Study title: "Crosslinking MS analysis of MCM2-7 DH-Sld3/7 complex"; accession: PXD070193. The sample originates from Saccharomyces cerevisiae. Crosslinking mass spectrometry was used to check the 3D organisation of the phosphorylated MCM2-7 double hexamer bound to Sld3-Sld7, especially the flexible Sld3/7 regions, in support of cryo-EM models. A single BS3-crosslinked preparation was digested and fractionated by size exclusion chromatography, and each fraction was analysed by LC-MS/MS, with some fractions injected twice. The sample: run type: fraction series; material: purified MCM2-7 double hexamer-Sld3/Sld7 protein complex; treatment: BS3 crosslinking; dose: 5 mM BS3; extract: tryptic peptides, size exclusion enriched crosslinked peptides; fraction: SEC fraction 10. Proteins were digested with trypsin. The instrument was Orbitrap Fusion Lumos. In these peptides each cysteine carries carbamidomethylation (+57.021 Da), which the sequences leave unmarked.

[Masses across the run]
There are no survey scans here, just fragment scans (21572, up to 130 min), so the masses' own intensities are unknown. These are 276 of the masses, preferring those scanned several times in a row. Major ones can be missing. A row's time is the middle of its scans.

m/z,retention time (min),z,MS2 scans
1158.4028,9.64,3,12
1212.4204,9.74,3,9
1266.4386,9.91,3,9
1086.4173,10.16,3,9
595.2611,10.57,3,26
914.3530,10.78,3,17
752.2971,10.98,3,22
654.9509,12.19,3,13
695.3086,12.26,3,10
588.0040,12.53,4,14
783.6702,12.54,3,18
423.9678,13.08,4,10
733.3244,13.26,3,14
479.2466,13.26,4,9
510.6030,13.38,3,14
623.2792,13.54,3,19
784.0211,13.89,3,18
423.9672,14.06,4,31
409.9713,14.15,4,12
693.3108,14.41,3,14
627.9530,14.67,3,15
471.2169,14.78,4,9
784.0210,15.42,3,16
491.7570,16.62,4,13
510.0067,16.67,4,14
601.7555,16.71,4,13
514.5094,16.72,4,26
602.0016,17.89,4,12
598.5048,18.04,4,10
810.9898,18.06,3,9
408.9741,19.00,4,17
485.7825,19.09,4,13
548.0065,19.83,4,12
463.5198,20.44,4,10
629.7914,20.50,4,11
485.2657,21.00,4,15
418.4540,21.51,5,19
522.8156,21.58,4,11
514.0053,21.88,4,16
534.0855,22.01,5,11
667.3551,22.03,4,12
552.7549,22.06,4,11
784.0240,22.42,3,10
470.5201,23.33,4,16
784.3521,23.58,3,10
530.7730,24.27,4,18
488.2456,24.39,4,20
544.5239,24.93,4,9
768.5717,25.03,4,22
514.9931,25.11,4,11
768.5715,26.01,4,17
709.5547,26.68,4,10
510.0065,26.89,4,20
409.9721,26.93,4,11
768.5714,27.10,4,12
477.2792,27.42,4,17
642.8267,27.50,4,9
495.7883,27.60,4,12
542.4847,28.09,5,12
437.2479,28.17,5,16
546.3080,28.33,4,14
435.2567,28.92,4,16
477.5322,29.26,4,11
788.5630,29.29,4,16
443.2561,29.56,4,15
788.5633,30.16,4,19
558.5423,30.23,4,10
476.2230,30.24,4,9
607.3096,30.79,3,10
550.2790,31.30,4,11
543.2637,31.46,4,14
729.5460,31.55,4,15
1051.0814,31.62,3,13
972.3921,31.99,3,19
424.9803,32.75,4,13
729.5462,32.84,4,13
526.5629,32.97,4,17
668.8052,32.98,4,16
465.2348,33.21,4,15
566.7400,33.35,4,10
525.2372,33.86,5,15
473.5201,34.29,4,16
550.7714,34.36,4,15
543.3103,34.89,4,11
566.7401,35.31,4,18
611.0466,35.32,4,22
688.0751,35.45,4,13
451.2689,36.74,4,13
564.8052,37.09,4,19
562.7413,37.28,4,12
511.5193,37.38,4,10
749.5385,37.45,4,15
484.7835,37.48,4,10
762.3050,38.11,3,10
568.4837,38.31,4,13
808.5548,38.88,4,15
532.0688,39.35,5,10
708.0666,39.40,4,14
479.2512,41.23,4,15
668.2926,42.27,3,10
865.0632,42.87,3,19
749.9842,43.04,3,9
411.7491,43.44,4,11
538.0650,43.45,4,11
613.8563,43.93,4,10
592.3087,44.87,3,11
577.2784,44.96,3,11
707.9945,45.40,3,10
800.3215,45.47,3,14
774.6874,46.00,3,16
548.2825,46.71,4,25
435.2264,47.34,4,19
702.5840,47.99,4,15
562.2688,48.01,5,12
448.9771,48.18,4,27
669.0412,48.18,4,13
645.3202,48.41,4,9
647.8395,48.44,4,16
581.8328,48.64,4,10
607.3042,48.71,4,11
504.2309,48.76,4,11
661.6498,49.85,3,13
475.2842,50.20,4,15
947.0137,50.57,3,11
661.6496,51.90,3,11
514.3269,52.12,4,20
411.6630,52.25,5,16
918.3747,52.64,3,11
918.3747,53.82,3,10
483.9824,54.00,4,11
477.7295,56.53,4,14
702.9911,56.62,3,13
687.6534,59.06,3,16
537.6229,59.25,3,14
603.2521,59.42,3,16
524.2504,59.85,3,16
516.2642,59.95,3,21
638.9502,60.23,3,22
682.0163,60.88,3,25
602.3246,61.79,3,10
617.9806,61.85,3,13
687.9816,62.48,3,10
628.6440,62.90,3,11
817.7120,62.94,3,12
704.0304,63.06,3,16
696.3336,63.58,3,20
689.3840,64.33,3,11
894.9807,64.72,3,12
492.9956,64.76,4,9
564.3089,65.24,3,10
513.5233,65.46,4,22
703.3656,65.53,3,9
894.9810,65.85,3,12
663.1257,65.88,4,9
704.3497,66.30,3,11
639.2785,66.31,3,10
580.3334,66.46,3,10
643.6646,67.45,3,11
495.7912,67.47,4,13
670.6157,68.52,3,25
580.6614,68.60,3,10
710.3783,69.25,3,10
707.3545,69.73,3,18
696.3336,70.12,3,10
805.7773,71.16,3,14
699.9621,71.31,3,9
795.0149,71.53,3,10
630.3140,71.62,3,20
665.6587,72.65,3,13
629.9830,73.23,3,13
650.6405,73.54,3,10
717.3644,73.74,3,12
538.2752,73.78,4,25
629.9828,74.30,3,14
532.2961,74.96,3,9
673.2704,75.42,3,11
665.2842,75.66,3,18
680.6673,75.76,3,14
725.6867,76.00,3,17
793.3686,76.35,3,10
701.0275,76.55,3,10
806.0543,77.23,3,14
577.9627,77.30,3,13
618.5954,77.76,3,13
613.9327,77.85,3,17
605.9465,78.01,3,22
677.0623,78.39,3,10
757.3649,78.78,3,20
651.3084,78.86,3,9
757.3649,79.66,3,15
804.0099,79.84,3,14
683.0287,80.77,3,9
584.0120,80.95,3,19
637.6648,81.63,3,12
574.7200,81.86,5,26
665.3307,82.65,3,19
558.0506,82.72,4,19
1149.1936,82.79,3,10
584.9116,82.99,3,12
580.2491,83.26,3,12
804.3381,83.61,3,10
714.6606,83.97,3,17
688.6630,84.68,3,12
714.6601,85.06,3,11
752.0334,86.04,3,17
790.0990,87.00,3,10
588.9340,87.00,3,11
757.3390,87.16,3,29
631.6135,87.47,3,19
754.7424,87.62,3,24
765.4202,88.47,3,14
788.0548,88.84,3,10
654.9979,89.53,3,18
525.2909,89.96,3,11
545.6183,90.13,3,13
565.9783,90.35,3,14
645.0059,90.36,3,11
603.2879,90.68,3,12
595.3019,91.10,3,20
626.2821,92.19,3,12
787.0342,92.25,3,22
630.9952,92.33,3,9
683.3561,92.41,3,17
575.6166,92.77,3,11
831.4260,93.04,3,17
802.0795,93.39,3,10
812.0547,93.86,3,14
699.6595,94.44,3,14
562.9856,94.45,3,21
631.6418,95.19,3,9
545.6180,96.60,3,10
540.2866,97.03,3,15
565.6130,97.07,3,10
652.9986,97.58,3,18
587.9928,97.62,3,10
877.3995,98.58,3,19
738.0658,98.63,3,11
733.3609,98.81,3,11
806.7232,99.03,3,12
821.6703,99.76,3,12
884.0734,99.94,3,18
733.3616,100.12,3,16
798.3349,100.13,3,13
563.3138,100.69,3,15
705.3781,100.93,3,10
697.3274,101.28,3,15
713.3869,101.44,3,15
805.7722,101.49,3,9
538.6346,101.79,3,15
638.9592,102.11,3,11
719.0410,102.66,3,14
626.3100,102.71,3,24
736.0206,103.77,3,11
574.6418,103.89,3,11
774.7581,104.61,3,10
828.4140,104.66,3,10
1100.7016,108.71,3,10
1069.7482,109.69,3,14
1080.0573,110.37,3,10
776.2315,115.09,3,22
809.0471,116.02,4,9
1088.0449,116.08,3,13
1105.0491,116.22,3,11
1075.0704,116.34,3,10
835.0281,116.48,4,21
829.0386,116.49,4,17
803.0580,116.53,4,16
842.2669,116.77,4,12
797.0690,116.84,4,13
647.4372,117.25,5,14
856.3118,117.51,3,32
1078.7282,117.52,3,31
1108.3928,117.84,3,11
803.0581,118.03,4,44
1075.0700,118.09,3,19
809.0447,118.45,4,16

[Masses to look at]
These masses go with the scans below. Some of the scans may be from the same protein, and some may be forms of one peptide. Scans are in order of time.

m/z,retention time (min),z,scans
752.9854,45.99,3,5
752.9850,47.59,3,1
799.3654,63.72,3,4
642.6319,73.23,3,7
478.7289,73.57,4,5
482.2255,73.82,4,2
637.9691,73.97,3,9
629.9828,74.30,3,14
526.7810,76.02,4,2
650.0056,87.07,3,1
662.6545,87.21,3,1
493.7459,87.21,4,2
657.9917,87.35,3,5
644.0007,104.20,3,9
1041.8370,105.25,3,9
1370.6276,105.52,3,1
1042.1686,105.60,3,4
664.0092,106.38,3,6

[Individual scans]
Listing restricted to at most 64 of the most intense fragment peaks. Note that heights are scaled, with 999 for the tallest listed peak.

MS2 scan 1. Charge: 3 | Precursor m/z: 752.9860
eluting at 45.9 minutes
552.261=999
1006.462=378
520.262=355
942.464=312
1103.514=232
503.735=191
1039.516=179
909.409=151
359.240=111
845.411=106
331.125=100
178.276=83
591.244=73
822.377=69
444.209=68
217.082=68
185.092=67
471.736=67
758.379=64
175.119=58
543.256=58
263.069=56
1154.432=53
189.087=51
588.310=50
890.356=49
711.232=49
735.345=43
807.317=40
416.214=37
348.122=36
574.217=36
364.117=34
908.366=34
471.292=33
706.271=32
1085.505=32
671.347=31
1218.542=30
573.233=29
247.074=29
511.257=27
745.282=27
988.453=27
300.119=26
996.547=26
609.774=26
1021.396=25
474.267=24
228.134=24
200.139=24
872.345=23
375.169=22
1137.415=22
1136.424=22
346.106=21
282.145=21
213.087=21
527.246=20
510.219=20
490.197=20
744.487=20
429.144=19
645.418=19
Labelled peaks: y1 (175.119) | y3 (359.240) | y4 (474.267) | y5 (588.310) | y6 (735.345) | y7 (822.377) | y8 (909.409) | y9 (1006.462) | y9++ (503.735) | y10 (1103.514) | y10++ (552.261) | y11 (1218.542) | y11++ (609.774) | b2 (217.082) | b3 (331.125) | b4 (444.209) | b5 (591.244) | b6 (706.271) | b7 (807.317) | b8 (908.366) | b10 (1154.432) | y6-CH4SO (671.347) | y7-CH4SO (758.379) | y8-CH4SO (845.411) | y9-CH4SO (942.464) | y9-H2O (988.453) | y9-CH4SO++ (471.736) | y10-CH4SO (1039.516) | y10-H2O (1085.505) | y10-CH4SO++ (520.262) | y10-H2O++ (543.256) | b5-CH4SO (527.246) | b5-H2O (573.233) | b5-NH3 (574.217) | b8-H2O (890.356) | b9-H2O (1021.396) | b10-H2O (1136.424) | b10-NH3 (1137.415) | a2 (189.087) | a4 (416.214) | internal PS (185.092) | internal NL-CO (200.139) | internal DP (213.087) | internal NL (228.134) | internal MD (247.074) | internal M[+15.9949]D (263.069) | internal PPS (282.145) | internal M[+15.9949]DT-H2O (346.106) | internal TMD (348.122) | internal M[+15.9949]DT (364.117) | internal NLM[+15.9949] (375.169) | internal NLM[+15.9949]D (490.197)
Best match: SENLM[+15.9949]DTTMDPPSSM[+15.9949]NDALR
Certainty: high
Lower-ranked matches: none
From: DNA replication licensing factor MCM7 (MCM7, P38132)

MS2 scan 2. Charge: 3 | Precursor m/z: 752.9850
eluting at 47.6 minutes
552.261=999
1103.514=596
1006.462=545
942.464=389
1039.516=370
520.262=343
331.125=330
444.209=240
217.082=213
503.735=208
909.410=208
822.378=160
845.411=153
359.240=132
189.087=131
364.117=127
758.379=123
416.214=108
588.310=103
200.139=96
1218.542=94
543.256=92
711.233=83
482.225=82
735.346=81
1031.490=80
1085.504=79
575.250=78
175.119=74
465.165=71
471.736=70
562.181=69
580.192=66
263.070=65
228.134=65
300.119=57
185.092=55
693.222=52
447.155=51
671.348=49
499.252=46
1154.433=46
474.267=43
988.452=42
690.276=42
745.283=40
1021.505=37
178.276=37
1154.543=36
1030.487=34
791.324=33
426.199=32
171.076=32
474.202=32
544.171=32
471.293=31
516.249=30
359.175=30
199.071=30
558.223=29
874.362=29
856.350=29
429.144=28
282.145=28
Same precursor as scan 1, but 2 min later. A modification may sit on another residue here, which would move the fragments between the two sites. Recurring here: scan 1's y6, y7, y8, y9, y9++, y10, y10++ and y11.
Labelled peaks: y1 (175.119) | y3 (359.240) | y4 (474.267) | y5 (588.310) | y6 (735.346) | y7 (822.378) | y8 (909.410) | y9 (1006.462) | y9++ (503.735) | y10 (1103.514) | y10++ (552.261) | y11 (1218.542) | b2 (217.082) | b3 (331.125) | b4 (444.209) | b5 (575.250) | b6 (690.276) | b7 (791.324) | b10 (1154.433) | y6-CH4SO (671.348) | y6-H2O++ (359.175) | y7-CH4SO (758.379) | y8-CH4SO (845.411) | y9-CH4SO (942.464) | y9-H2O (988.452) | y9-CH4SO++ (471.736) | y10-CH4SO (1039.516) | y10-H2O (1085.504) | y10-CH4SO++ (520.262) | y10-H2O++ (543.256) | y11-CH4SO (1154.543) | b2-H2O (199.071) | b4-H2O (426.199) | b5-NH3 (558.223) | b8-H2O (874.362) | a2 (189.087) | a4 (416.214) | internal PS (185.092) | internal NL-CO (200.139) | internal NL (228.134) | internal M[+15.9949]D (263.070) | internal PPS (282.145) | internal TM[+15.9949]D (364.117) | internal DTTM[+15.9949] (465.165) | internal NLMD (474.202)
Best match: SENLMDTTM[+15.9949]DPPSSM[+15.9949]NDALR
Certainty: high
Lower-ranked matches: none
From: DNA replication licensing factor MCM7 (MCM7, P38132)

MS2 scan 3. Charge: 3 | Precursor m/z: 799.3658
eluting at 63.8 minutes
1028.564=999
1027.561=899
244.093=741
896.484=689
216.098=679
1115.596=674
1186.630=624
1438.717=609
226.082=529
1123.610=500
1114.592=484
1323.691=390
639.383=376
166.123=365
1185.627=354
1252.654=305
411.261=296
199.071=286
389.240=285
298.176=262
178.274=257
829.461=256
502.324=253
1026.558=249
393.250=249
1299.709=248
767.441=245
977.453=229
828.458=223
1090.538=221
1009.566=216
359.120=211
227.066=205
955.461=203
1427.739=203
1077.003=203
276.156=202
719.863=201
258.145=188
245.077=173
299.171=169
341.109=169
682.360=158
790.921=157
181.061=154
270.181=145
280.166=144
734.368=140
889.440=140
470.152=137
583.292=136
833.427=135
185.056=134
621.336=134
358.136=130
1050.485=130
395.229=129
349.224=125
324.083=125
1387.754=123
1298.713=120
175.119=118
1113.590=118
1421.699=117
Labelled peaks: y2 (276.156) | y3 (389.240) | y4 (502.324) | y5 (639.383) | y6 (767.441) | y7 (896.484) | y8 (1009.566) | y9 (1123.610) | y10 (1252.654) | y11 (1323.691) | y12 (1438.717) | y12++ (719.863) | y14++ (833.427) | y16++ (955.461) | y18++ (1077.003) | b2 (244.093) | b3 (358.136) | y2-H2O (258.145) | y12-NH3 (1421.699) | y15-NH3++ (889.440) | b2-H2O (226.082) | b2-NH3 (227.066) | b3-NH3 (341.109) | b4-NH3 (470.152) | a2 (216.098) | internal ED (245.077) | internal NED (359.120)
Best match: NENEDENLDAENIEQHLLEK
Certainty: high
Lower-ranked matches: none
From: DNA replication licensing factor MCM7 (MCM7, P38132)

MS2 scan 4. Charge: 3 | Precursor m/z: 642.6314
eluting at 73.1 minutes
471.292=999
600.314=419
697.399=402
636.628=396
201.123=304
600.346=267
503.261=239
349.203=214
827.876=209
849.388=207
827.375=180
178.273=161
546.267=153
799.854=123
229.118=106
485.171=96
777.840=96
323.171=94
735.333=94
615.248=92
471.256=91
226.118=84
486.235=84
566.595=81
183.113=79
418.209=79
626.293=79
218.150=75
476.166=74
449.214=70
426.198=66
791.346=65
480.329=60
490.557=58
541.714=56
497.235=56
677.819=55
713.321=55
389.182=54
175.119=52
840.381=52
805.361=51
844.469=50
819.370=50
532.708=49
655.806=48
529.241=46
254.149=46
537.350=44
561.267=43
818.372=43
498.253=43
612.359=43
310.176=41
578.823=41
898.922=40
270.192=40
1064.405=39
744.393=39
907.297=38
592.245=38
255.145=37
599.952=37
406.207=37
Labelled peaks: y1 (175.119) | y5 (600.346) | y6 (697.399) | y6++ (349.203) | y7 (844.469) | y11++ (677.819) | y12++ (735.333) | y13++ (799.854) | y14++ (849.388) | y14+++ (566.595) | y15++ (898.922) | b2 (229.118) | y13-NH3++ (791.346) | y14-H2O++ (840.381) | b3-H2O (310.176) | b9-H2O (1064.405) | a2 (201.123) | prec-H2O+++ (636.628)
Best match: EVVEDETELFPPNLTR + a calcium ion in place of two protons (+37.947 Da) (site open)
Certainty: fairly high
Lower-ranked matches: none
From: DNA replication licensing factor MCM7 (MCM7, P38132)

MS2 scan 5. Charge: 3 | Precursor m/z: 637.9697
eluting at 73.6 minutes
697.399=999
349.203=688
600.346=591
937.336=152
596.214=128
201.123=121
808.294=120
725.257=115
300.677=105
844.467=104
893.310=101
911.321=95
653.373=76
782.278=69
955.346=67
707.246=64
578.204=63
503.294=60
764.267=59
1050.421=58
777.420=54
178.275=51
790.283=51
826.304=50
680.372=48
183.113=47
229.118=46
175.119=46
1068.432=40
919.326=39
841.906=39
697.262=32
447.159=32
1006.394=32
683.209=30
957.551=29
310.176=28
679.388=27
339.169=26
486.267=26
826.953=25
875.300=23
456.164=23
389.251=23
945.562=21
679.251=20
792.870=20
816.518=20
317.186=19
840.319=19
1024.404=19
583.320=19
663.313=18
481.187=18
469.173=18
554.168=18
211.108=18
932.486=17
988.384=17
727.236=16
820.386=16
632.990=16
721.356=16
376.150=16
Relative to scan 4, this peptide measures about 13.99 Da lighter. Recurring here: scan 4's b2, y1, y5, y6, y6++ and y7.
Labelled peaks: y1 (175.119) | y3 (389.251) | y4 (503.294) | y5 (600.346) | y5++ (300.677) | y6 (697.399) | y6++ (349.203) | y7 (844.467) | y8 (957.551) | b2 (229.118) | b5 (596.214) | b6 (725.257) | b7 (826.304) | b8 (955.346) | b9 (1068.432) | y4-NH3 (486.267) | y5-NH3 (583.320) | y6-H2O (679.388) | y6-NH3 (680.372) | b2-H2O (211.108) | b3-H2O (310.176) | b5-H2O (578.204) | b6-H2O (707.246) | b7-H2O (808.294) | b8-H2O (937.336) | b9-H2O (1050.421) | a2 (201.123) | a6 (697.262)
Best match: EVVEDETELFPPNLTR with an aluminium ion in place of three protons (+23.958 Da); the site is not settled
Certainty: fairly high
Lower-ranked matches: none
From: DNA replication licensing factor MCM7 (MCM7, P38132)

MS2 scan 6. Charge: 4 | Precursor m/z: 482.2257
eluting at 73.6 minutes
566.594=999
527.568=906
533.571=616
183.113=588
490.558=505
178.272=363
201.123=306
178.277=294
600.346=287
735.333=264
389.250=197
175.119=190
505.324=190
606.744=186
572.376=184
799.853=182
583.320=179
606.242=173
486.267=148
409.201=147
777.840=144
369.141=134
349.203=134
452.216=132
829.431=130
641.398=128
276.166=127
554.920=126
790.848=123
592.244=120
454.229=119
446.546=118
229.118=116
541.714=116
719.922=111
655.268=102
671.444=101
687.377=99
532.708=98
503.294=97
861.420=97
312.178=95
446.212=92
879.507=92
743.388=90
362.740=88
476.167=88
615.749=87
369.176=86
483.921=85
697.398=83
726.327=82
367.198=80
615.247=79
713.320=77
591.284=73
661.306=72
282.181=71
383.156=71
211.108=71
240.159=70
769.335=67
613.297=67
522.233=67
The same neutral mass as scan 4, at another charge. A modification may sit on another residue here, which would move the fragments between the two sites. The peaks in common include that scan's b2, y1, y5, y6, y6++, y12++ and y13++.
Labelled peaks: y1 (175.119) | y2 (276.166) | y3 (389.250) | y4 (503.294) | y5 (600.346) | y6 (697.398) | y6++ (349.203) | y10++ (613.297) | y12++ (735.333) | y13++ (799.853) | b2 (229.118) | y4-NH3 (486.267) | y5-NH3 (583.320) | y12-H2O++ (726.327) | y13-H2O++ (790.848) | b2-H2O (211.108) | a2 (201.123)
Best match: EVVEDETELFPPNLTR with a calcium ion in place of two protons (+37.947 Da) (unlocalised)
Certainty: fairly high
Lower-ranked matches: none
From: DNA replication licensing factor MCM7 (MCM7, P38132)

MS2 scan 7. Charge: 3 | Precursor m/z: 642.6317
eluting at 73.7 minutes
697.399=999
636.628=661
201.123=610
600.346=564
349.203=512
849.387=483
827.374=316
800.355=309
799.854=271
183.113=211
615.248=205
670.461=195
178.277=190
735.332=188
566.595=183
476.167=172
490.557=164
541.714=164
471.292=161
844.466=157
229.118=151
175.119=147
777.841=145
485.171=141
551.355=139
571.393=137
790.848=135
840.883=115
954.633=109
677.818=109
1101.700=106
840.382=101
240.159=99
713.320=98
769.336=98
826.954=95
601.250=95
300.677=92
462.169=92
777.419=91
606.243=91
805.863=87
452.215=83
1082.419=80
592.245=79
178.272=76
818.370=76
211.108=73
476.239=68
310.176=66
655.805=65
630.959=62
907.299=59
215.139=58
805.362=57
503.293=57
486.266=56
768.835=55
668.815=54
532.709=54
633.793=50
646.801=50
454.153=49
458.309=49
The same neutral mass as scan 6, at another charge and at about the same time. Shared peaks include that scan's b2, y1, y4, y5, y6, y6++, y12++ and y13++.
Labelled peaks: y1 (175.119) | y4 (503.293) | y5 (600.346) | y5++ (300.677) | y6 (697.399) | y6++ (349.203) | y7 (844.466) | y11++ (677.818) | y12++ (735.332) | y13++ (799.854) | y14++ (849.387) | y14+++ (566.595) | b2 (229.118) | b9 (1082.419) | y4-NH3 (486.266) | y11-H2O++ (668.815) | y13-H2O++ (790.848) | y14-H2O++ (840.382) | b2-H2O (211.108) | b3-H2O (310.176) | a2 (201.123) | prec-H2O+++ (636.628) | internal LT (215.139) | y13++ isotope (800.355) | y14-H2O++ isotope (840.883)
Best match: EVVEDETELFPPNLTR and a calcium ion in place of two protons (+37.947 Da), position not fixed by the fragments
Certainty: fairly high
Lower-ranked matches: none
From: DNA replication licensing factor MCM7 (MCM7, P38132)

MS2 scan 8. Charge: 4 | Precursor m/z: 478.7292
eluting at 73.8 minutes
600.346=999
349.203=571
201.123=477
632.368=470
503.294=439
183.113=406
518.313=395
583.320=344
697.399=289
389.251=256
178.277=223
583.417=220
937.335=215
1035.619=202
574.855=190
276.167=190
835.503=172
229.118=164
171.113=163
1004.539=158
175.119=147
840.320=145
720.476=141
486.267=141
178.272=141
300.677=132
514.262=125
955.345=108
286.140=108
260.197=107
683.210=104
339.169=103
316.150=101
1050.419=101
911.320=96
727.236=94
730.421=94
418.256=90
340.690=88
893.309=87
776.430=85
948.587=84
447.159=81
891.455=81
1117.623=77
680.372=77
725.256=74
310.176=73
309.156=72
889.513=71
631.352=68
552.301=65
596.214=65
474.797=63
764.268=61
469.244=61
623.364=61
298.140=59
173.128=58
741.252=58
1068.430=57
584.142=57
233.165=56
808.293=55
The same neutral mass as scan 5, in a different charge state and at about the same time. The peaks in common include that scan's b9, y1, y3, y4, y5, y5++, y6 and y6++.
Labelled peaks: y1 (175.119) | y2 (276.167) | y3 (389.251) | y4 (503.294) | y5 (600.346) | y5++ (300.677) | y6 (697.399) | y6++ (349.203) | b2 (229.118) | b5 (596.214) | b6 (725.256) | b8 (955.345) | b9 (1068.430) | y4-NH3 (486.267) | y5-NH3 (583.320) | y6-NH3 (680.372) | y6-NH3++ (340.690) | b3-H2O (310.176) | b7-H2O (808.293) | b8-H2O (937.335) | b9-H2O (1050.419) | a2 (201.123) | internal PPN (309.156)
Best match: EVVEDETELFPPNLTR plus an aluminium ion in place of three protons (+23.958 Da), site not determined
Certainty: fairly high
Lower-ranked matches: none
From: DNA replication licensing factor MCM7 (MCM7, P38132)

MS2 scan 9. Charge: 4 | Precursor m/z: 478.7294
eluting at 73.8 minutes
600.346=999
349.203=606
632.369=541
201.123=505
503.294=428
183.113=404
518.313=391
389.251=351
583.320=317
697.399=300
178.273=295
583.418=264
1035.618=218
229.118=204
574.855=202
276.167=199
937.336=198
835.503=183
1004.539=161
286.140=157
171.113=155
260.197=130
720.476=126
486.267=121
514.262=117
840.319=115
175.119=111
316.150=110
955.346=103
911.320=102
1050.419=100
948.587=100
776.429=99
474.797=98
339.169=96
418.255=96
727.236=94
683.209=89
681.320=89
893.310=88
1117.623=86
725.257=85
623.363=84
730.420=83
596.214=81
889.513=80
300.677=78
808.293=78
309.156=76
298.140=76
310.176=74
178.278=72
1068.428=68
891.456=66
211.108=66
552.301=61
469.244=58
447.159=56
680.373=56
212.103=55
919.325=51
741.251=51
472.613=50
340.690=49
The same precursor as scan 8 and at about the same time. Recurring here: that scan's y1, y2, y3, y4, y5, y5++, y6 and y6++.
Labelled peaks: y1 (175.119) | y2 (276.167) | y3 (389.251) | y4 (503.294) | y5 (600.346) | y5++ (300.677) | y6 (697.399) | y6++ (349.203) | b2 (229.118) | b5 (596.214) | b6 (725.257) | b8 (955.346) | b9 (1068.428) | y4-NH3 (486.267) | y5-NH3 (583.320) | y6-NH3 (680.373) | y6-NH3++ (340.690) | b2-H2O (211.108) | b3-H2O (310.176) | b7-H2O (808.293) | b8-H2O (937.336) | b9-H2O (1050.419) | a2 (201.123) | internal PN (212.103) | internal PPN (309.156)
Best match: EVVEDETELFPPNLTR plus an aluminium ion in place of three protons (+23.958 Da), site not determined
Certainty: fairly high
Lower-ranked matches: none
From: DNA replication licensing factor MCM7 (MCM7, P38132)

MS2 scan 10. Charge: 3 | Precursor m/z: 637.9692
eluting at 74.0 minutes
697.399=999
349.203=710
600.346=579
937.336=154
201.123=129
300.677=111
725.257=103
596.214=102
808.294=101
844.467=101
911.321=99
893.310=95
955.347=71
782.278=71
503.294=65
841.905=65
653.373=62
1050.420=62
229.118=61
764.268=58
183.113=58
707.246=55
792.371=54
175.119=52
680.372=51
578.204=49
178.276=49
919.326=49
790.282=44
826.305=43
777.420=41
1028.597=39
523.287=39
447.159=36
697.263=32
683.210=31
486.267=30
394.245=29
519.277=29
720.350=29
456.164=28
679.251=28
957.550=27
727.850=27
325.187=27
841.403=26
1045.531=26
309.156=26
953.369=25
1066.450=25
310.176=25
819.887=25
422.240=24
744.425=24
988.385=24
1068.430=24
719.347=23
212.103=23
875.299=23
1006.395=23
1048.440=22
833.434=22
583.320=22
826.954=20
The same precursor as scan 5 and at about the same time. The peaks in common include scan 5's y1, y4, y5, y5++, y6, y6++, y7 and y8.
Labelled peaks: y1 (175.119) | y4 (503.294) | y5 (600.346) | y5++ (300.677) | y6 (697.399) | y6++ (349.203) | y7 (844.467) | y8 (957.550) | b2 (229.118) | b5 (596.214) | b6 (725.257) | b7 (826.305) | b8 (955.347) | b9 (1068.430) | y4-NH3 (486.267) | y5-NH3 (583.320) | y6-NH3 (680.372) | b3-H2O (310.176) | b5-H2O (578.204) | b6-H2O (707.246) | b7-H2O (808.294) | b8-H2O (937.336) | b9-H2O (1050.420) | a2 (201.123) | a6 (697.263) | internal PN (212.103) | internal PPN (309.156) | internal PNL (325.187) | internal PPNL (422.240) | internal PPNLT (523.287)
Best match: EVVEDETELFPPNLTR plus an aluminium ion in place of three protons (+23.958 Da), site not determined
Certainty: fairly high
Lower-ranked matches: none
From: DNA replication licensing factor MCM7 (MCM7, P38132)

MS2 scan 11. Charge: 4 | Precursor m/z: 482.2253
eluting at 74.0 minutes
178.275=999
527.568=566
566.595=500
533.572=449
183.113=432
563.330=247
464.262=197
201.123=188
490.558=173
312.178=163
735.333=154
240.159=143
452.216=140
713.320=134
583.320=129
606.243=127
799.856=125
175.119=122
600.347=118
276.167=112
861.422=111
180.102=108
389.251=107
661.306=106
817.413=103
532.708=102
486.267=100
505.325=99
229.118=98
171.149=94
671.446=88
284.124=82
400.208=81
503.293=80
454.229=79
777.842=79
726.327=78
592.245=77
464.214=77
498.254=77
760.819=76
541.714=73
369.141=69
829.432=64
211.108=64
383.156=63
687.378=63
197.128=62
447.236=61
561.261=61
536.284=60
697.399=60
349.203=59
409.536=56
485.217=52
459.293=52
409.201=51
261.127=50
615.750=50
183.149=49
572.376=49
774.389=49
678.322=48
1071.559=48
The same neutral mass as scan 4, at another charge. A modification may sit on another residue here, which would move the fragments between the two sites. The peaks in common include scan 4's b2, y1, y5, y6, y6++, y12++ and y13++.
Labelled peaks: y1 (175.119) | y2 (276.167) | y3 (389.251) | y4 (503.293) | y5 (600.347) | y6 (697.399) | y6++ (349.203) | y12++ (735.333) | y13++ (799.856) | b2 (229.118) | y4-NH3 (486.267) | y5-NH3 (583.320) | y12-H2O++ (726.327) | b2-H2O (211.108) | a2 (201.123)
Best match: EVVEDETELFPPNLTR + a calcium ion in place of two protons (+37.947 Da) (site open)
Certainty: fairly high
Lower-ranked matches: none
From: DNA replication licensing factor MCM7 (MCM7, P38132)

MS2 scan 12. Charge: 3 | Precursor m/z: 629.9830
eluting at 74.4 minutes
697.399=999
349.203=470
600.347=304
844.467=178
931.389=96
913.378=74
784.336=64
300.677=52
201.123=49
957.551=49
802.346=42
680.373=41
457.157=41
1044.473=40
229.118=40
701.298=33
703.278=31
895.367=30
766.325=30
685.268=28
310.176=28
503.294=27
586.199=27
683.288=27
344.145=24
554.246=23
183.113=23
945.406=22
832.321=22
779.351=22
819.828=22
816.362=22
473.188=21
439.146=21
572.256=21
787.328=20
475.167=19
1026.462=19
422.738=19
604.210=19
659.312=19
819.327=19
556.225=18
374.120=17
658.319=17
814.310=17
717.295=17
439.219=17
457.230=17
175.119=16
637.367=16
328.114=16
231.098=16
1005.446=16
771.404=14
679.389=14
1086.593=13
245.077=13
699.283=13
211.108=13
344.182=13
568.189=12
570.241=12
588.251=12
Compared with scan 10, this peptide measures about 23.96 Da lighter. Shared peaks include scan 10's y1, y4, y5, y5++, y6, y6++, y7 and y8. Moved by the same mass: that scan's b5 to 572.256, b6 to 701.298, b7 to 802.346, b8 to 931.389, b9 to 1044.473.
Labelled peaks: y1 (175.119) | y4 (503.294) | y5 (600.347) | y5++ (300.677) | y6 (697.399) | y6++ (349.203) | y7 (844.467) | y7++ (422.738) | y8 (957.551) | y9 (1086.593) | b2 (229.118) | b4 (457.230) | b5 (572.256) | b6 (701.298) | b7 (802.346) | b8 (931.389) | b9 (1044.473) | y6-H2O (679.389) | y6-NH3 (680.373) | b2-H2O (211.108) | b3-H2O (310.176) | b4-H2O (439.219) | b5-H2O (554.246) | b6-H2O (683.288) | b7-H2O (784.336) | b8-H2O (913.378) | b9-H2O (1026.462) | a2 (201.123) | internal ET (231.098) | internal ED (245.077) | internal VED (344.145) | internal TEL (344.182) | internal EDE (374.120) | internal VEDE (473.188) | internal EDET (475.167)
Best match: EVVEDETELFPPNLTR
Certainty: high
Lower-ranked matches: none
From: DNA replication licensing factor MCM7 (MCM7, P38132)

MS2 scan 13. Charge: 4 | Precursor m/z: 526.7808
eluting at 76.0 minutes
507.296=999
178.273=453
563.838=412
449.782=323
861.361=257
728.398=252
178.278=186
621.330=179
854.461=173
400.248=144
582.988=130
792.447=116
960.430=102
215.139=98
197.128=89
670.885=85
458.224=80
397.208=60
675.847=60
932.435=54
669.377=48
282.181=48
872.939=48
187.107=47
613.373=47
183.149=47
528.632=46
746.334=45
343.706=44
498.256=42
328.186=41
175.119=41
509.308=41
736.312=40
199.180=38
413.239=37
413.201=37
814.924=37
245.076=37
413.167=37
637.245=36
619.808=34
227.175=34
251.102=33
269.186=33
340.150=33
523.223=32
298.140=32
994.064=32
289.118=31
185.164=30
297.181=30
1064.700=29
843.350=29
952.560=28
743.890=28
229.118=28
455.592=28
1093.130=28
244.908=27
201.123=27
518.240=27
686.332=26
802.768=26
Labelled peaks: y1 (175.119) | y5++ (343.706) | y6++ (400.248) | y7++ (449.782) | y8++ (507.296) | y9++ (563.838) | y10++ (613.373) | y11++ (670.885) | y12++ (728.398) | y13++ (792.447) | y13+++ (528.632) | y14+++ (582.988) | y15+++ (621.330) | y5-NH3 (669.377) | b3-H2O (340.150) | b6-H2O (746.334) | b7-H2O (861.361) | b8-H2O (960.430) | a2 (215.139) | internal IL-CO (199.180) | internal ID-CO (201.123) | internal IL (227.175) | internal ID (229.118) | internal DVL (328.186) | internal KDDV (458.224)
Best match: EIDYKDDVLDVILNQRR
Certainty: high
Lower-ranked matches: none
From: DNA replication licensing factor MCM7 (MCM7, P38132)

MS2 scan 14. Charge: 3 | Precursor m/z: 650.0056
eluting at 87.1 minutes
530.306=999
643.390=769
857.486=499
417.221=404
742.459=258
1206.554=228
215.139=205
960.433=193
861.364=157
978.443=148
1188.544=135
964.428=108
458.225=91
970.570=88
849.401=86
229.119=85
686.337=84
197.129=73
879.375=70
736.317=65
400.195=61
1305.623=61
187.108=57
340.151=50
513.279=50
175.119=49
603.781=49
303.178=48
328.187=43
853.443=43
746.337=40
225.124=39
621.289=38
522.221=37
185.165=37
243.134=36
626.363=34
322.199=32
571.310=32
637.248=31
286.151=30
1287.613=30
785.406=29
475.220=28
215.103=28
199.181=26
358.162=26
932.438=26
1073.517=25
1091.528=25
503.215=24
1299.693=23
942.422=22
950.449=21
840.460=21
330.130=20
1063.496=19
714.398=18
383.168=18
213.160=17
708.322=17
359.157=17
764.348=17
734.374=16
Against scan 13, the neutral mass is about 156.10 Da lighter. The peaks in common include that scan's y1. Shifted by that mass, divided by the ion's charge: that scan's y6++ to 322.199 (y5++ here), y13++ to 714.398 (y12++ here).
Labelled peaks: y1 (175.119) | y2 (303.178) | y3 (417.221) | y4 (530.306) | y5 (643.390) | y5++ (322.199) | y6 (742.459) | y7 (857.486) | y8 (970.570) | y11 (1299.693) | y12++ (714.398) | y14++ (853.443) | b2 (243.134) | b3 (358.162) | b6 (764.348) | b7 (879.375) | b8 (978.443) | b9 (1091.528) | b10 (1206.554) | b10++ (603.781) | b11 (1305.623) | y2-NH3 (286.151) | y3-NH3 (400.195) | y4-NH3 (513.279) | y5-NH3 (626.363) | y7-NH3 (840.460) | b2-H2O (225.124) | b3-H2O (340.151) | b4-H2O (503.215) | b6-H2O (746.337) | b7-H2O (861.364) | b8-H2O (960.433) | b9-H2O (1073.517) | b10-H2O (1188.544) | b11-H2O (1287.613) | a2 (215.139) | a8 (950.449) | internal VL-CO (185.165) | internal DV-CO (187.108) | internal VL (213.160) | internal DV (215.103) | internal ID (229.119) | internal DVL (328.187) | internal DDV (330.130) | internal KDD (359.157) | internal KDDV (458.225) | internal DYKD (522.221)
Best match: EIDYKDDVLDVILNQR
Certainty: high
Lower-ranked matches: none
From: DNA replication licensing factor MCM7 (MCM7, P38132)

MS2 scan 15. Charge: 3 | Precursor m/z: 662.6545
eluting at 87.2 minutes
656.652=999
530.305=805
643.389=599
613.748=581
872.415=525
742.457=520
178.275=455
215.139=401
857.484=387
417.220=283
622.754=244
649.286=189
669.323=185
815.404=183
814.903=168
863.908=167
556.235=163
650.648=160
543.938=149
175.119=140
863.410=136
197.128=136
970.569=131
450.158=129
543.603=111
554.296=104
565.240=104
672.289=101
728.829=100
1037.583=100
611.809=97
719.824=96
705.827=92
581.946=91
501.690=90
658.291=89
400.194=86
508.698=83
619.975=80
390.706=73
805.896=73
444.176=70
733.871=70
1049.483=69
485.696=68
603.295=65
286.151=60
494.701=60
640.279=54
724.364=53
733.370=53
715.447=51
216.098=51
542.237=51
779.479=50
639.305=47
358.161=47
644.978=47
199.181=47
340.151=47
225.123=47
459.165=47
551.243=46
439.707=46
Relative to scan 14, the neutral mass is about 37.95 Da heavier. Recurring here: scan 14's b3, y1, y3, y4, y5, y6, y7 and y8. Shifted by that mass, divided by the ion's charge: that scan's b10++ to 622.754, y12++ to 733.370, y14++ to 872.415.
Labelled peaks: y1 (175.119) | y3 (417.220) | y4 (530.305) | y5 (643.389) | y6 (742.457) | y7 (857.484) | y8 (970.569) | y10++ (611.809) | y11++ (669.323) | y12++ (733.370) | y13++ (814.903) | y13+++ (543.603) | y14++ (872.415) | y14+++ (581.946) | b3 (358.161) | b7++ (459.165) | b8++ (508.698) | b9++ (565.240) | b10++ (622.754) | b11++ (672.289) | b12++ (728.829) | y2-NH3 (286.151) | y3-NH3 (400.194) | y10-NH3++ (603.295) | y12-H2O++ (724.364) | y13-H2O++ (805.896) | y14-H2O++ (863.410) | y14-NH3++ (863.908) | b2-H2O (225.123) | b3-H2O (340.151) | b7-H2O++ (450.158) | b9-H2O++ (556.235) | b10-H2O++ (613.748) | b12-H2O++ (719.824) | a2 (215.139) | prec-H2O+++ (656.652) | y13+++ isotope (543.938) | y12++ isotope (733.871) | y13++ isotope (815.404)
Best match: EIDYKDDVLDVILNQR and a calcium ion in place of two protons (+37.947 Da), position not fixed by the fragments
Certainty: fairly high
Lower-ranked matches: none
From: DNA replication licensing factor MCM7 (MCM7, P38132)

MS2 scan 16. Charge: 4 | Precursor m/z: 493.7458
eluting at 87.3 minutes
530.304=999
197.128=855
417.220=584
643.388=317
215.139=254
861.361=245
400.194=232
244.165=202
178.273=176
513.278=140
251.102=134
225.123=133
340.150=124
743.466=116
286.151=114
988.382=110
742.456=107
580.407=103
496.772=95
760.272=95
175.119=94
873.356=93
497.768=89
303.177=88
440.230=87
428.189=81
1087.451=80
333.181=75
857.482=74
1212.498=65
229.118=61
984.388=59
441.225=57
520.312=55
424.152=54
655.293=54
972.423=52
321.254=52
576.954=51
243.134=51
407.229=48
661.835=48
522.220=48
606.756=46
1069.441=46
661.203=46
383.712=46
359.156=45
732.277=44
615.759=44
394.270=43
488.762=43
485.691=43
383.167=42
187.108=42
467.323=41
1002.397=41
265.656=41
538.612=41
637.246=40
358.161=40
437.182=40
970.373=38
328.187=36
Compared with scan 14, the neutral mass is about 23.96 Da heavier. The peaks in common include that scan's b3, y1, y2, y3, y4, y5, y6 and y7. Shifted by that mass, divided by the ion's charge: scan 14's b8 to 1002.397, b10++ to 615.759.
Labelled peaks: y1 (175.119) | y2 (303.177) | y3 (417.220) | y4 (530.304) | y4++ (265.656) | y5 (643.388) | y6 (742.456) | y7 (857.482) | b2 (243.134) | b3 (358.161) | b8 (1002.397) | b10++ (615.759) | y2-NH3 (286.151) | y3-NH3 (400.194) | y4-NH3 (513.278) | b2-H2O (225.123) | b3-H2O (340.150) | b8-H2O (984.388) | b10-H2O (1212.498) | b10-H2O++ (606.756) | a2 (215.139) | internal ID (229.118) | internal VLD (328.187) | internal DYKD (522.220)
Best match: EIDYKDDVLDVILNQR with an aluminium ion in place of three protons (+23.958 Da); the site is not settled
Certainty: fairly high
Lower-ranked matches: none
From: DNA replication licensing factor MCM7 (MCM7, P38132)

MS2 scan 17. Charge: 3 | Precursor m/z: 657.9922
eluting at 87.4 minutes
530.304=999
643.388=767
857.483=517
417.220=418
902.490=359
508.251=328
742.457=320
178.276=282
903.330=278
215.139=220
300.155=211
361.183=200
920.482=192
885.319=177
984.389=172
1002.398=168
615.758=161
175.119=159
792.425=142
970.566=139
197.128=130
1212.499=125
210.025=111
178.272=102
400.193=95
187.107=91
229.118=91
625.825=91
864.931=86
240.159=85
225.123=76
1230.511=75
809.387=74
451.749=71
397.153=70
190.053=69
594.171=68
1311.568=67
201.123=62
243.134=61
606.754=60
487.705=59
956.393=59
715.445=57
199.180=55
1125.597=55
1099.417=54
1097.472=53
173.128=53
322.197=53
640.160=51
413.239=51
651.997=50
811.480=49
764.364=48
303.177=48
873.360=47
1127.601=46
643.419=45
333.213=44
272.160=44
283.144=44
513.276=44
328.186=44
Same neutral mass as scan 16, in a different charge state and at about the same time. A modification may sit on another residue here, which would move the fragments between the two sites. Recurring here: that scan's b10++, y1, y2, y3, y4, y5, y6 and y7.
Labelled peaks: y1 (175.119) | y2 (303.177) | y3 (417.220) | y4 (530.304) | y5 (643.388) | y5++ (322.197) | y6 (742.457) | y7 (857.483) | y8 (970.566) | b2 (243.134) | b7 (903.330) | b8 (1002.398) | b10 (1230.511) | b10++ (615.758) | y3-NH3 (400.193) | y4-NH3 (513.276) | b2-H2O (225.123) | b7-H2O (885.319) | b8-H2O (984.389) | b9-H2O (1097.472) | b10-H2O (1212.499) | b10-H2O++ (606.754) | b11-H2O (1311.568) | a2 (215.139) | internal LD-CO (201.123) | internal LD (229.118) | internal DVL (328.186)
Best match: EIDYKDDVLDVILNQR and an aluminium ion in place of three protons (+23.958 Da), position not fixed by the fragments
Certainty: fairly high
Lower-ranked matches: none
From: DNA replication licensing factor MCM7 (MCM7, P38132)

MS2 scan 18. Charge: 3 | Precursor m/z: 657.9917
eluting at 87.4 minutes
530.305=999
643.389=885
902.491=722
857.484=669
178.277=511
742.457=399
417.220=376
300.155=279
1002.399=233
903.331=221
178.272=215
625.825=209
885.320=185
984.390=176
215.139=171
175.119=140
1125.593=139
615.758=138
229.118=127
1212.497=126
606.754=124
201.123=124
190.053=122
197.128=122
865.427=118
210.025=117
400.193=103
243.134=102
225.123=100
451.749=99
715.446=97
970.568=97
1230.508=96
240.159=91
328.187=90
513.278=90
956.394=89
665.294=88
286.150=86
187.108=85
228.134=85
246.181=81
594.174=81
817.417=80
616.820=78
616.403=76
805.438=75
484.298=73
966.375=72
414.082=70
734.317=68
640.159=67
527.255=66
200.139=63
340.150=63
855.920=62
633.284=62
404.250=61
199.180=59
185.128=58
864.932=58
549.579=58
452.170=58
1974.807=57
The same neutral mass as scan 16, in a different charge state and at about the same time. A modification may sit on another residue here, which would move the fragments between the two sites. The peaks in common include that scan's b8, b10++, y1, y3, y4, y5, y6 and y7.
Labelled peaks: y1 (175.119) | y3 (417.220) | y4 (530.305) | y5 (643.389) | y6 (742.457) | y7 (857.484) | y8 (970.568) | y14++ (865.427) | b2 (243.134) | b7 (903.331) | b7++ (452.170) | b8 (1002.399) | b10 (1230.508) | b10++ (615.758) | b11++ (665.294) | y2-NH3 (286.150) | y3-NH3 (400.193) | y4-NH3 (513.278) | b2-H2O (225.123) | b7-H2O (885.320) | b8-H2O (984.390) | b10-H2O (1212.497) | b10-H2O++ (606.754) | a2 (215.139) | internal LN-CO (200.139) | internal LD-CO (201.123) | internal LN (228.134) | internal LD (229.118) | internal DVL (328.187)
Best match: EIDYKDDVLDVILNQR with an aluminium ion in place of three protons (+23.958 Da) (unlocalised)
Certainty: fairly high
Lower-ranked matches: none
From: DNA replication licensing factor MCM7 (MCM7, P38132)

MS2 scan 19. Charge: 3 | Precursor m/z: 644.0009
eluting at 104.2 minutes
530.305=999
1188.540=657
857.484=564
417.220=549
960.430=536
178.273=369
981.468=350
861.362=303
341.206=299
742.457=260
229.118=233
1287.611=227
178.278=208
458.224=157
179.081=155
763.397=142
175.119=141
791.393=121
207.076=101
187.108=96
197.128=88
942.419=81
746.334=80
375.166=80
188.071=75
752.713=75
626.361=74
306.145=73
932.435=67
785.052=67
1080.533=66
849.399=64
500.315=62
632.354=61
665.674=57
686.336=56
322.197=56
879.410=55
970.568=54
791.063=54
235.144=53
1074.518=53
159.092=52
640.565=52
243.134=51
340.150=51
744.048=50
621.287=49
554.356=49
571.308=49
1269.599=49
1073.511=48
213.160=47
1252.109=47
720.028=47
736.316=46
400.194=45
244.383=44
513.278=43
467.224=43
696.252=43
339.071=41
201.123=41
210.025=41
Labelled peaks: y1 (175.119) | y3 (417.220) | y4 (530.305) | y5++ (322.197) | y6 (742.457) | y7 (857.484) | y8 (970.568) | b2 (243.134) | b6 (746.334) | b7 (861.362) | b8 (960.430) | b9 (1073.511) | b10 (1188.540) | b11 (1287.611) | y3-NH3 (400.194) | y4-NH3 (513.278) | y5-NH3 (626.361) | b3-H2O (340.150) | b8-H2O (942.419) | b11-H2O (1269.599) | a8 (932.435) | internal ID-CO (201.123) | internal VL (213.160) | internal ID (229.118) | b9 isotope (1074.518)
Best match: EIDYKD[-18.0106]DVLDVILNQR
Certainty: very low
Lower-ranked matches: EID[-18.0106]YKDDVLDVILNQR - very low; EIDYKDD[-18.0106]VLDVILNQR - very low
The peaks do not settle the modification site.
From: DNA replication licensing factor MCM7 (MCM7, P38132)

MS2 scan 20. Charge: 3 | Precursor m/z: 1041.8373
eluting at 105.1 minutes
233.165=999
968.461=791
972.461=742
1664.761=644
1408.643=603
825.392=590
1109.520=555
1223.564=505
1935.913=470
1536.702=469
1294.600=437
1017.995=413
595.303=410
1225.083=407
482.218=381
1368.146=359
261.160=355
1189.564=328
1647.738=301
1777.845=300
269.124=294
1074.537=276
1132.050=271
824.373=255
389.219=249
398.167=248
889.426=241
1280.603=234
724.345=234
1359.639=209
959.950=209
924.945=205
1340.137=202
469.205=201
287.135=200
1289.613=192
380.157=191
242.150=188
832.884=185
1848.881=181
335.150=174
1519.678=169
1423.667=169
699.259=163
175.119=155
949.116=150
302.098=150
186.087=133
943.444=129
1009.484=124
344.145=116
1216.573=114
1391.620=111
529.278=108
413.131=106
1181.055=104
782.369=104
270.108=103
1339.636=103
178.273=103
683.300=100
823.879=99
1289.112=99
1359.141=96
Labelled peaks: y1 (175.119) | y2 (335.150) | y3 (482.218) | y4 (595.303) | y5 (724.345) | y6 (825.392) | y7 (972.461) | y8 (1109.520) | y9 (1223.564) | y10 (1294.600) | y11 (1408.643) | y12 (1536.702) | y13 (1664.761) | y13++ (832.884) | y14 (1777.845) | y14++ (889.426) | y15 (1848.881) | y15++ (924.945) | y16 (1935.913) | y16++ (968.461) | y17++ (1017.995) | y18++ (1074.537) | y19++ (1132.050) | y20++ (1189.564) | y21++ (1225.083) | y22++ (1289.112) | y23++ (1339.636) | y24++ (1368.146) | b2 (261.160) | b3 (389.219) | y11-NH3 (1391.620) | y12-NH3 (1519.678) | y13-NH3 (1647.738) | y13-H2O++ (823.879) | y13-NH3++ (824.373) | y16-NH3++ (959.950) | y17-NH3++ (1009.484) | y20-NH3++ (1181.055) | y21-NH3++ (1216.573) | y22-NH3++ (1280.603) | y24-H2O++ (1359.141) | y24-NH3++ (1359.639) | y25-NH3++ (1423.667) | b5-H2O (529.278) | a2 (233.165) | internal QG (186.087) | internal LQ (242.150) | internal QGT-H2O (269.124) | internal QGT (287.135) | internal ADD (302.098) | internal DDL (344.145) | y22++ isotope (1289.613) | y23++ isotope (1340.137)
Best match: FLQGTQADDLVSAIQQNANHFTELFCR
Certainty: high
Lower-ranked matches: none
From: DNA replication licensing factor MCM7 (MCM7, P38132)

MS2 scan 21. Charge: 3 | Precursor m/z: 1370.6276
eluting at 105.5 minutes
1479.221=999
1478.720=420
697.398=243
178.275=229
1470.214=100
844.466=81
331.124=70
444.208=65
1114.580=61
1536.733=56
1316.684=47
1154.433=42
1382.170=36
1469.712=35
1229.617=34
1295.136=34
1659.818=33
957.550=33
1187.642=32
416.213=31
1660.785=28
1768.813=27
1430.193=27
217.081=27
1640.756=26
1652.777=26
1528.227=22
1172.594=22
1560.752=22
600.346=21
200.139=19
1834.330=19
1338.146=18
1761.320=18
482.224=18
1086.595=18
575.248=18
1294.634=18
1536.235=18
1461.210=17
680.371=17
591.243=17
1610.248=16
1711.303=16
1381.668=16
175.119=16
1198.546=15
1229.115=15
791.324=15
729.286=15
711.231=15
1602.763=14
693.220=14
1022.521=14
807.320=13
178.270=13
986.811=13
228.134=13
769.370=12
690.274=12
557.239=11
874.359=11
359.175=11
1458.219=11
Against scan 1, this peptide measures about 1852.92 Da heavier. Shared peaks include scan 1's b2, b3, b4, b10 and y1. Shifted by that mass, divided by the ion's charge: scan 1's y9++ to 1430.193 (y25++ here), y10++ to 1478.720 (y26++ here), y11++ to 1536.235 (y27++ here).
Labelled peaks: y1 (175.119) | y5 (600.346) | y6 (697.398) | y7 (844.466) | y8 (957.550) | y9 (1086.595) | y10 (1187.642) | y11 (1316.684) | y13 (1560.752) | y14 (1659.818) | y17++ (1022.521) | y19++ (1114.580) | y21++ (1229.115) | y22++ (1294.634) | y23++ (1338.146) | y24++ (1381.668) | y25++ (1430.193) | y26++ (1478.720) | y27++ (1536.235) | b2 (217.081) | b3 (331.124) | b4 (444.208) | b5 (575.248) | b6 (690.274) | b7 (791.324) | b10 (1154.433) | y6-NH3 (680.371) | y26-H2O++ (1469.712) | y26-NH3++ (1470.214) | b5-H2O (557.239) | b8-H2O (874.359) | a4 (416.213) | internal NL-CO (200.139) | internal NL (228.134) | internal NLM (359.175) | y21++ isotope (1229.617) | y22++ isotope (1295.136) | y24++ isotope (1382.170) | y26++ isotope (1479.221) | y27++ isotope (1536.733)
Best match: SENLMDTTM[+15.9949]DPPSSMNDALREVVEDETELFPPNLTR
Certainty: high
Lower-ranked matches: none
From: DNA replication licensing factor MCM7 (MCM7, P38132)

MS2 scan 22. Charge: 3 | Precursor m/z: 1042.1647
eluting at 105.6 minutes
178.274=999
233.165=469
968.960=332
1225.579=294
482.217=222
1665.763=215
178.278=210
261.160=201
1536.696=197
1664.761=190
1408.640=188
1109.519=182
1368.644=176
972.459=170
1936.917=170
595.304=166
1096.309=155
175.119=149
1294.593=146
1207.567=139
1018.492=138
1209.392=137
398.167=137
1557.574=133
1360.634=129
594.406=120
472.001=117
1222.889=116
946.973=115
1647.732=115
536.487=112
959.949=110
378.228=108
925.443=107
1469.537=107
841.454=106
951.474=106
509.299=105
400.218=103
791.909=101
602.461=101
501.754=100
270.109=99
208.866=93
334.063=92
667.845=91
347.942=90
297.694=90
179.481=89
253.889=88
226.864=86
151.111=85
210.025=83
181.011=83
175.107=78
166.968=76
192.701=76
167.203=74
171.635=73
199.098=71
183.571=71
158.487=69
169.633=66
Relative to scan 20, this peptide measures about 0.98 Da heavier. Recurring here: scan 20's y1, y3, y4, y7, y8, y10, y11 and y12. Moved by the same mass, divided by the ion's charge: that scan's y13 to 1665.763, y15++ to 925.443, y16 to 1936.917, y16++ to 968.960, y17++ to 1018.492.
Labelled peaks: y1 (175.119) | y3 (482.217) | y4 (595.304) | y7 (972.459) | y8 (1109.519) | y10 (1294.593) | y11 (1408.640) | y12 (1536.696) | y13 (1665.763) | y15++ (925.443) | y16 (1936.917) | y16++ (968.960) | y17++ (1018.492) | y21++ (1225.579) | y24++ (1368.644) | b2 (261.160) | y13-H2O (1647.732) | y16-H2O++ (959.949) | a2 (233.165) | internal LQGT (400.218)
Best match: FLQGTQADDLVSAIQ[+0.9840]QNANHFTELFCR
Certainty: medium
Lower-ranked matches: FLQGTQADDLVSAIQQ[+0.9840]NANHFTELFCR - very low
The peaks do not settle the modification site.
From: DNA replication licensing factor MCM7 (MCM7, P38132), if the peptide is right

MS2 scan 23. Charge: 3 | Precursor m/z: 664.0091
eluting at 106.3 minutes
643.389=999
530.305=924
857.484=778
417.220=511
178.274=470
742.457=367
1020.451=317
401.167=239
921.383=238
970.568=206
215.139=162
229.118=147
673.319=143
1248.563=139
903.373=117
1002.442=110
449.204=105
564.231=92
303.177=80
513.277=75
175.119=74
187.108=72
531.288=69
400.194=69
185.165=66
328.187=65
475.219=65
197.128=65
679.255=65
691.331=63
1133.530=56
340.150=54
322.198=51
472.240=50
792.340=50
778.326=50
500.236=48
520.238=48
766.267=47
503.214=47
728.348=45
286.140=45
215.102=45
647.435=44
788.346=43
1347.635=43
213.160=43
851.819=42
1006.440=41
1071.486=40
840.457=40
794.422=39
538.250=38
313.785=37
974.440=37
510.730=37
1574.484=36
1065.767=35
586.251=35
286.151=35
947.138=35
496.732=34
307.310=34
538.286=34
Relative to scan 14, this peptide measures about 42.01 Da heavier. Shared peaks include scan 14's y2, y3, y4, y5, y5++, y6, y7 and y8. Shifted by that mass: that scan's b7 to 921.383, b8 to 1020.451, b9 to 1133.530, b10 to 1248.563, b11 to 1347.635.
Labelled peaks: y1 (175.119) | y2 (303.177) | y3 (417.220) | y4 (530.305) | y5 (643.389) | y5++ (322.198) | y6 (742.457) | y7 (857.484) | y8 (970.568) | b5 (691.331) | b7 (921.383) | b8 (1020.451) | b8++ (510.730) | b9 (1133.530) | b10 (1248.563) | b11 (1347.635) | y2-NH3 (286.151) | y3-NH3 (400.194) | y4-NH3 (513.277) | y7-NH3 (840.457) | b3-H2O (340.150) | b4-H2O (503.214) | b5-H2O (673.319) | b6-H2O (788.346) | b7-H2O (903.373) | b8-H2O (1002.442) | a2 (215.139) | internal VL-CO (185.165) | internal DV-CO (187.108) | internal VL (213.160) | internal DV (215.102) | internal ID (229.118) | internal K[+42.0106]D (286.140) | internal DVL (328.187) | internal K[+42.0106]DD (401.167) | internal DYK[+42.0106] (449.204) | internal K[+42.0106]DDV (500.236) | internal DYK[+42.0106]D (564.231)
Best match: EIDYK[+42.0106]DDVLDVILNQR
Certainty: fairly high
Lower-ranked matches: none
From: DNA replication licensing factor MCM7 (MCM7, P38132)

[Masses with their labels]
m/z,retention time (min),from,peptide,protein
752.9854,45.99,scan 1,SENLM[+15.9949]DTTMDPPSSM[+15.9949]NDALR,MCM7
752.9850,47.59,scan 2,SENLMDTTM[+15.9949]DPPSSM[+15.9949]NDALR,MCM7
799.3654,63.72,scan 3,NENEDENLDAENIEQHLLEK,MCM7
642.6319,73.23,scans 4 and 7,"EVVEDETELFPPNLTR, carrying a calcium ion in place of two protons (+37.947 Da) at an undetermined site",MCM7
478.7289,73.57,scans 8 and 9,EVVEDETELFPPNLTR with an aluminium ion in place of three protons (+23.958 Da) (unlocalised),MCM7
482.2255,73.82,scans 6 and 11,"EVVEDETELFPPNLTR plus a calcium ion in place of two protons (+37.947 Da), site not determined",MCM7
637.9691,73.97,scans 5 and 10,EVVEDETELFPPNLTR with an aluminium ion in place of three protons (+23.958 Da) (unlocalised),MCM7
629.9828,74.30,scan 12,EVVEDETELFPPNLTR,MCM7
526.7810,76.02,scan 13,EIDYKDDVLDVILNQRR,MCM7
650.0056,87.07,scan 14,EIDYKDDVLDVILNQR,MCM7
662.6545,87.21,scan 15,"EIDYKDDVLDVILNQR plus a calcium ion in place of two protons (+37.947 Da), site not determined",MCM7
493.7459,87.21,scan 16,EIDYKDDVLDVILNQR with an aluminium ion in place of three protons (+23.958 Da); the site is not settled,MCM7
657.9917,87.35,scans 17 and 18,"EIDYKDDVLDVILNQR and an aluminium ion in place of three protons (+23.958 Da), position not fixed by the fragments",MCM7
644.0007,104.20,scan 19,EIDYKD[-18.0106]DVLDVILNQR (site uncertain),MCM7
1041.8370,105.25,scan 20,FLQGTQADDLVSAIQQNANHFTELFCR,MCM7
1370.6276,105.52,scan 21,SENLMDTTM[+15.9949]DPPSSMNDALREVVEDETELFPPNLTR,MCM7
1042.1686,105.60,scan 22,FLQGTQADDLVSAIQ[+0.9840]QNANHFTELFCR (uncertain),"MCM7, if the peptide is right"
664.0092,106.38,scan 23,EIDYK[+42.0106]DDVLDVILNQR,MCM7

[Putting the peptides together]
- Scans 1, 2, 3, 4, 5, 6, 7, 8, 9, 10, 11, 12, 13, 14, 15, 16, 17, 18, 19, 20, 21 and 23: 7 peptides of DNA replication licensing factor MCM7 (MCM7, P38132). These scans cover residues 40-59, 93-119, 131-147 and 163-198 of its 845 residues. Scan 22 may belong here too.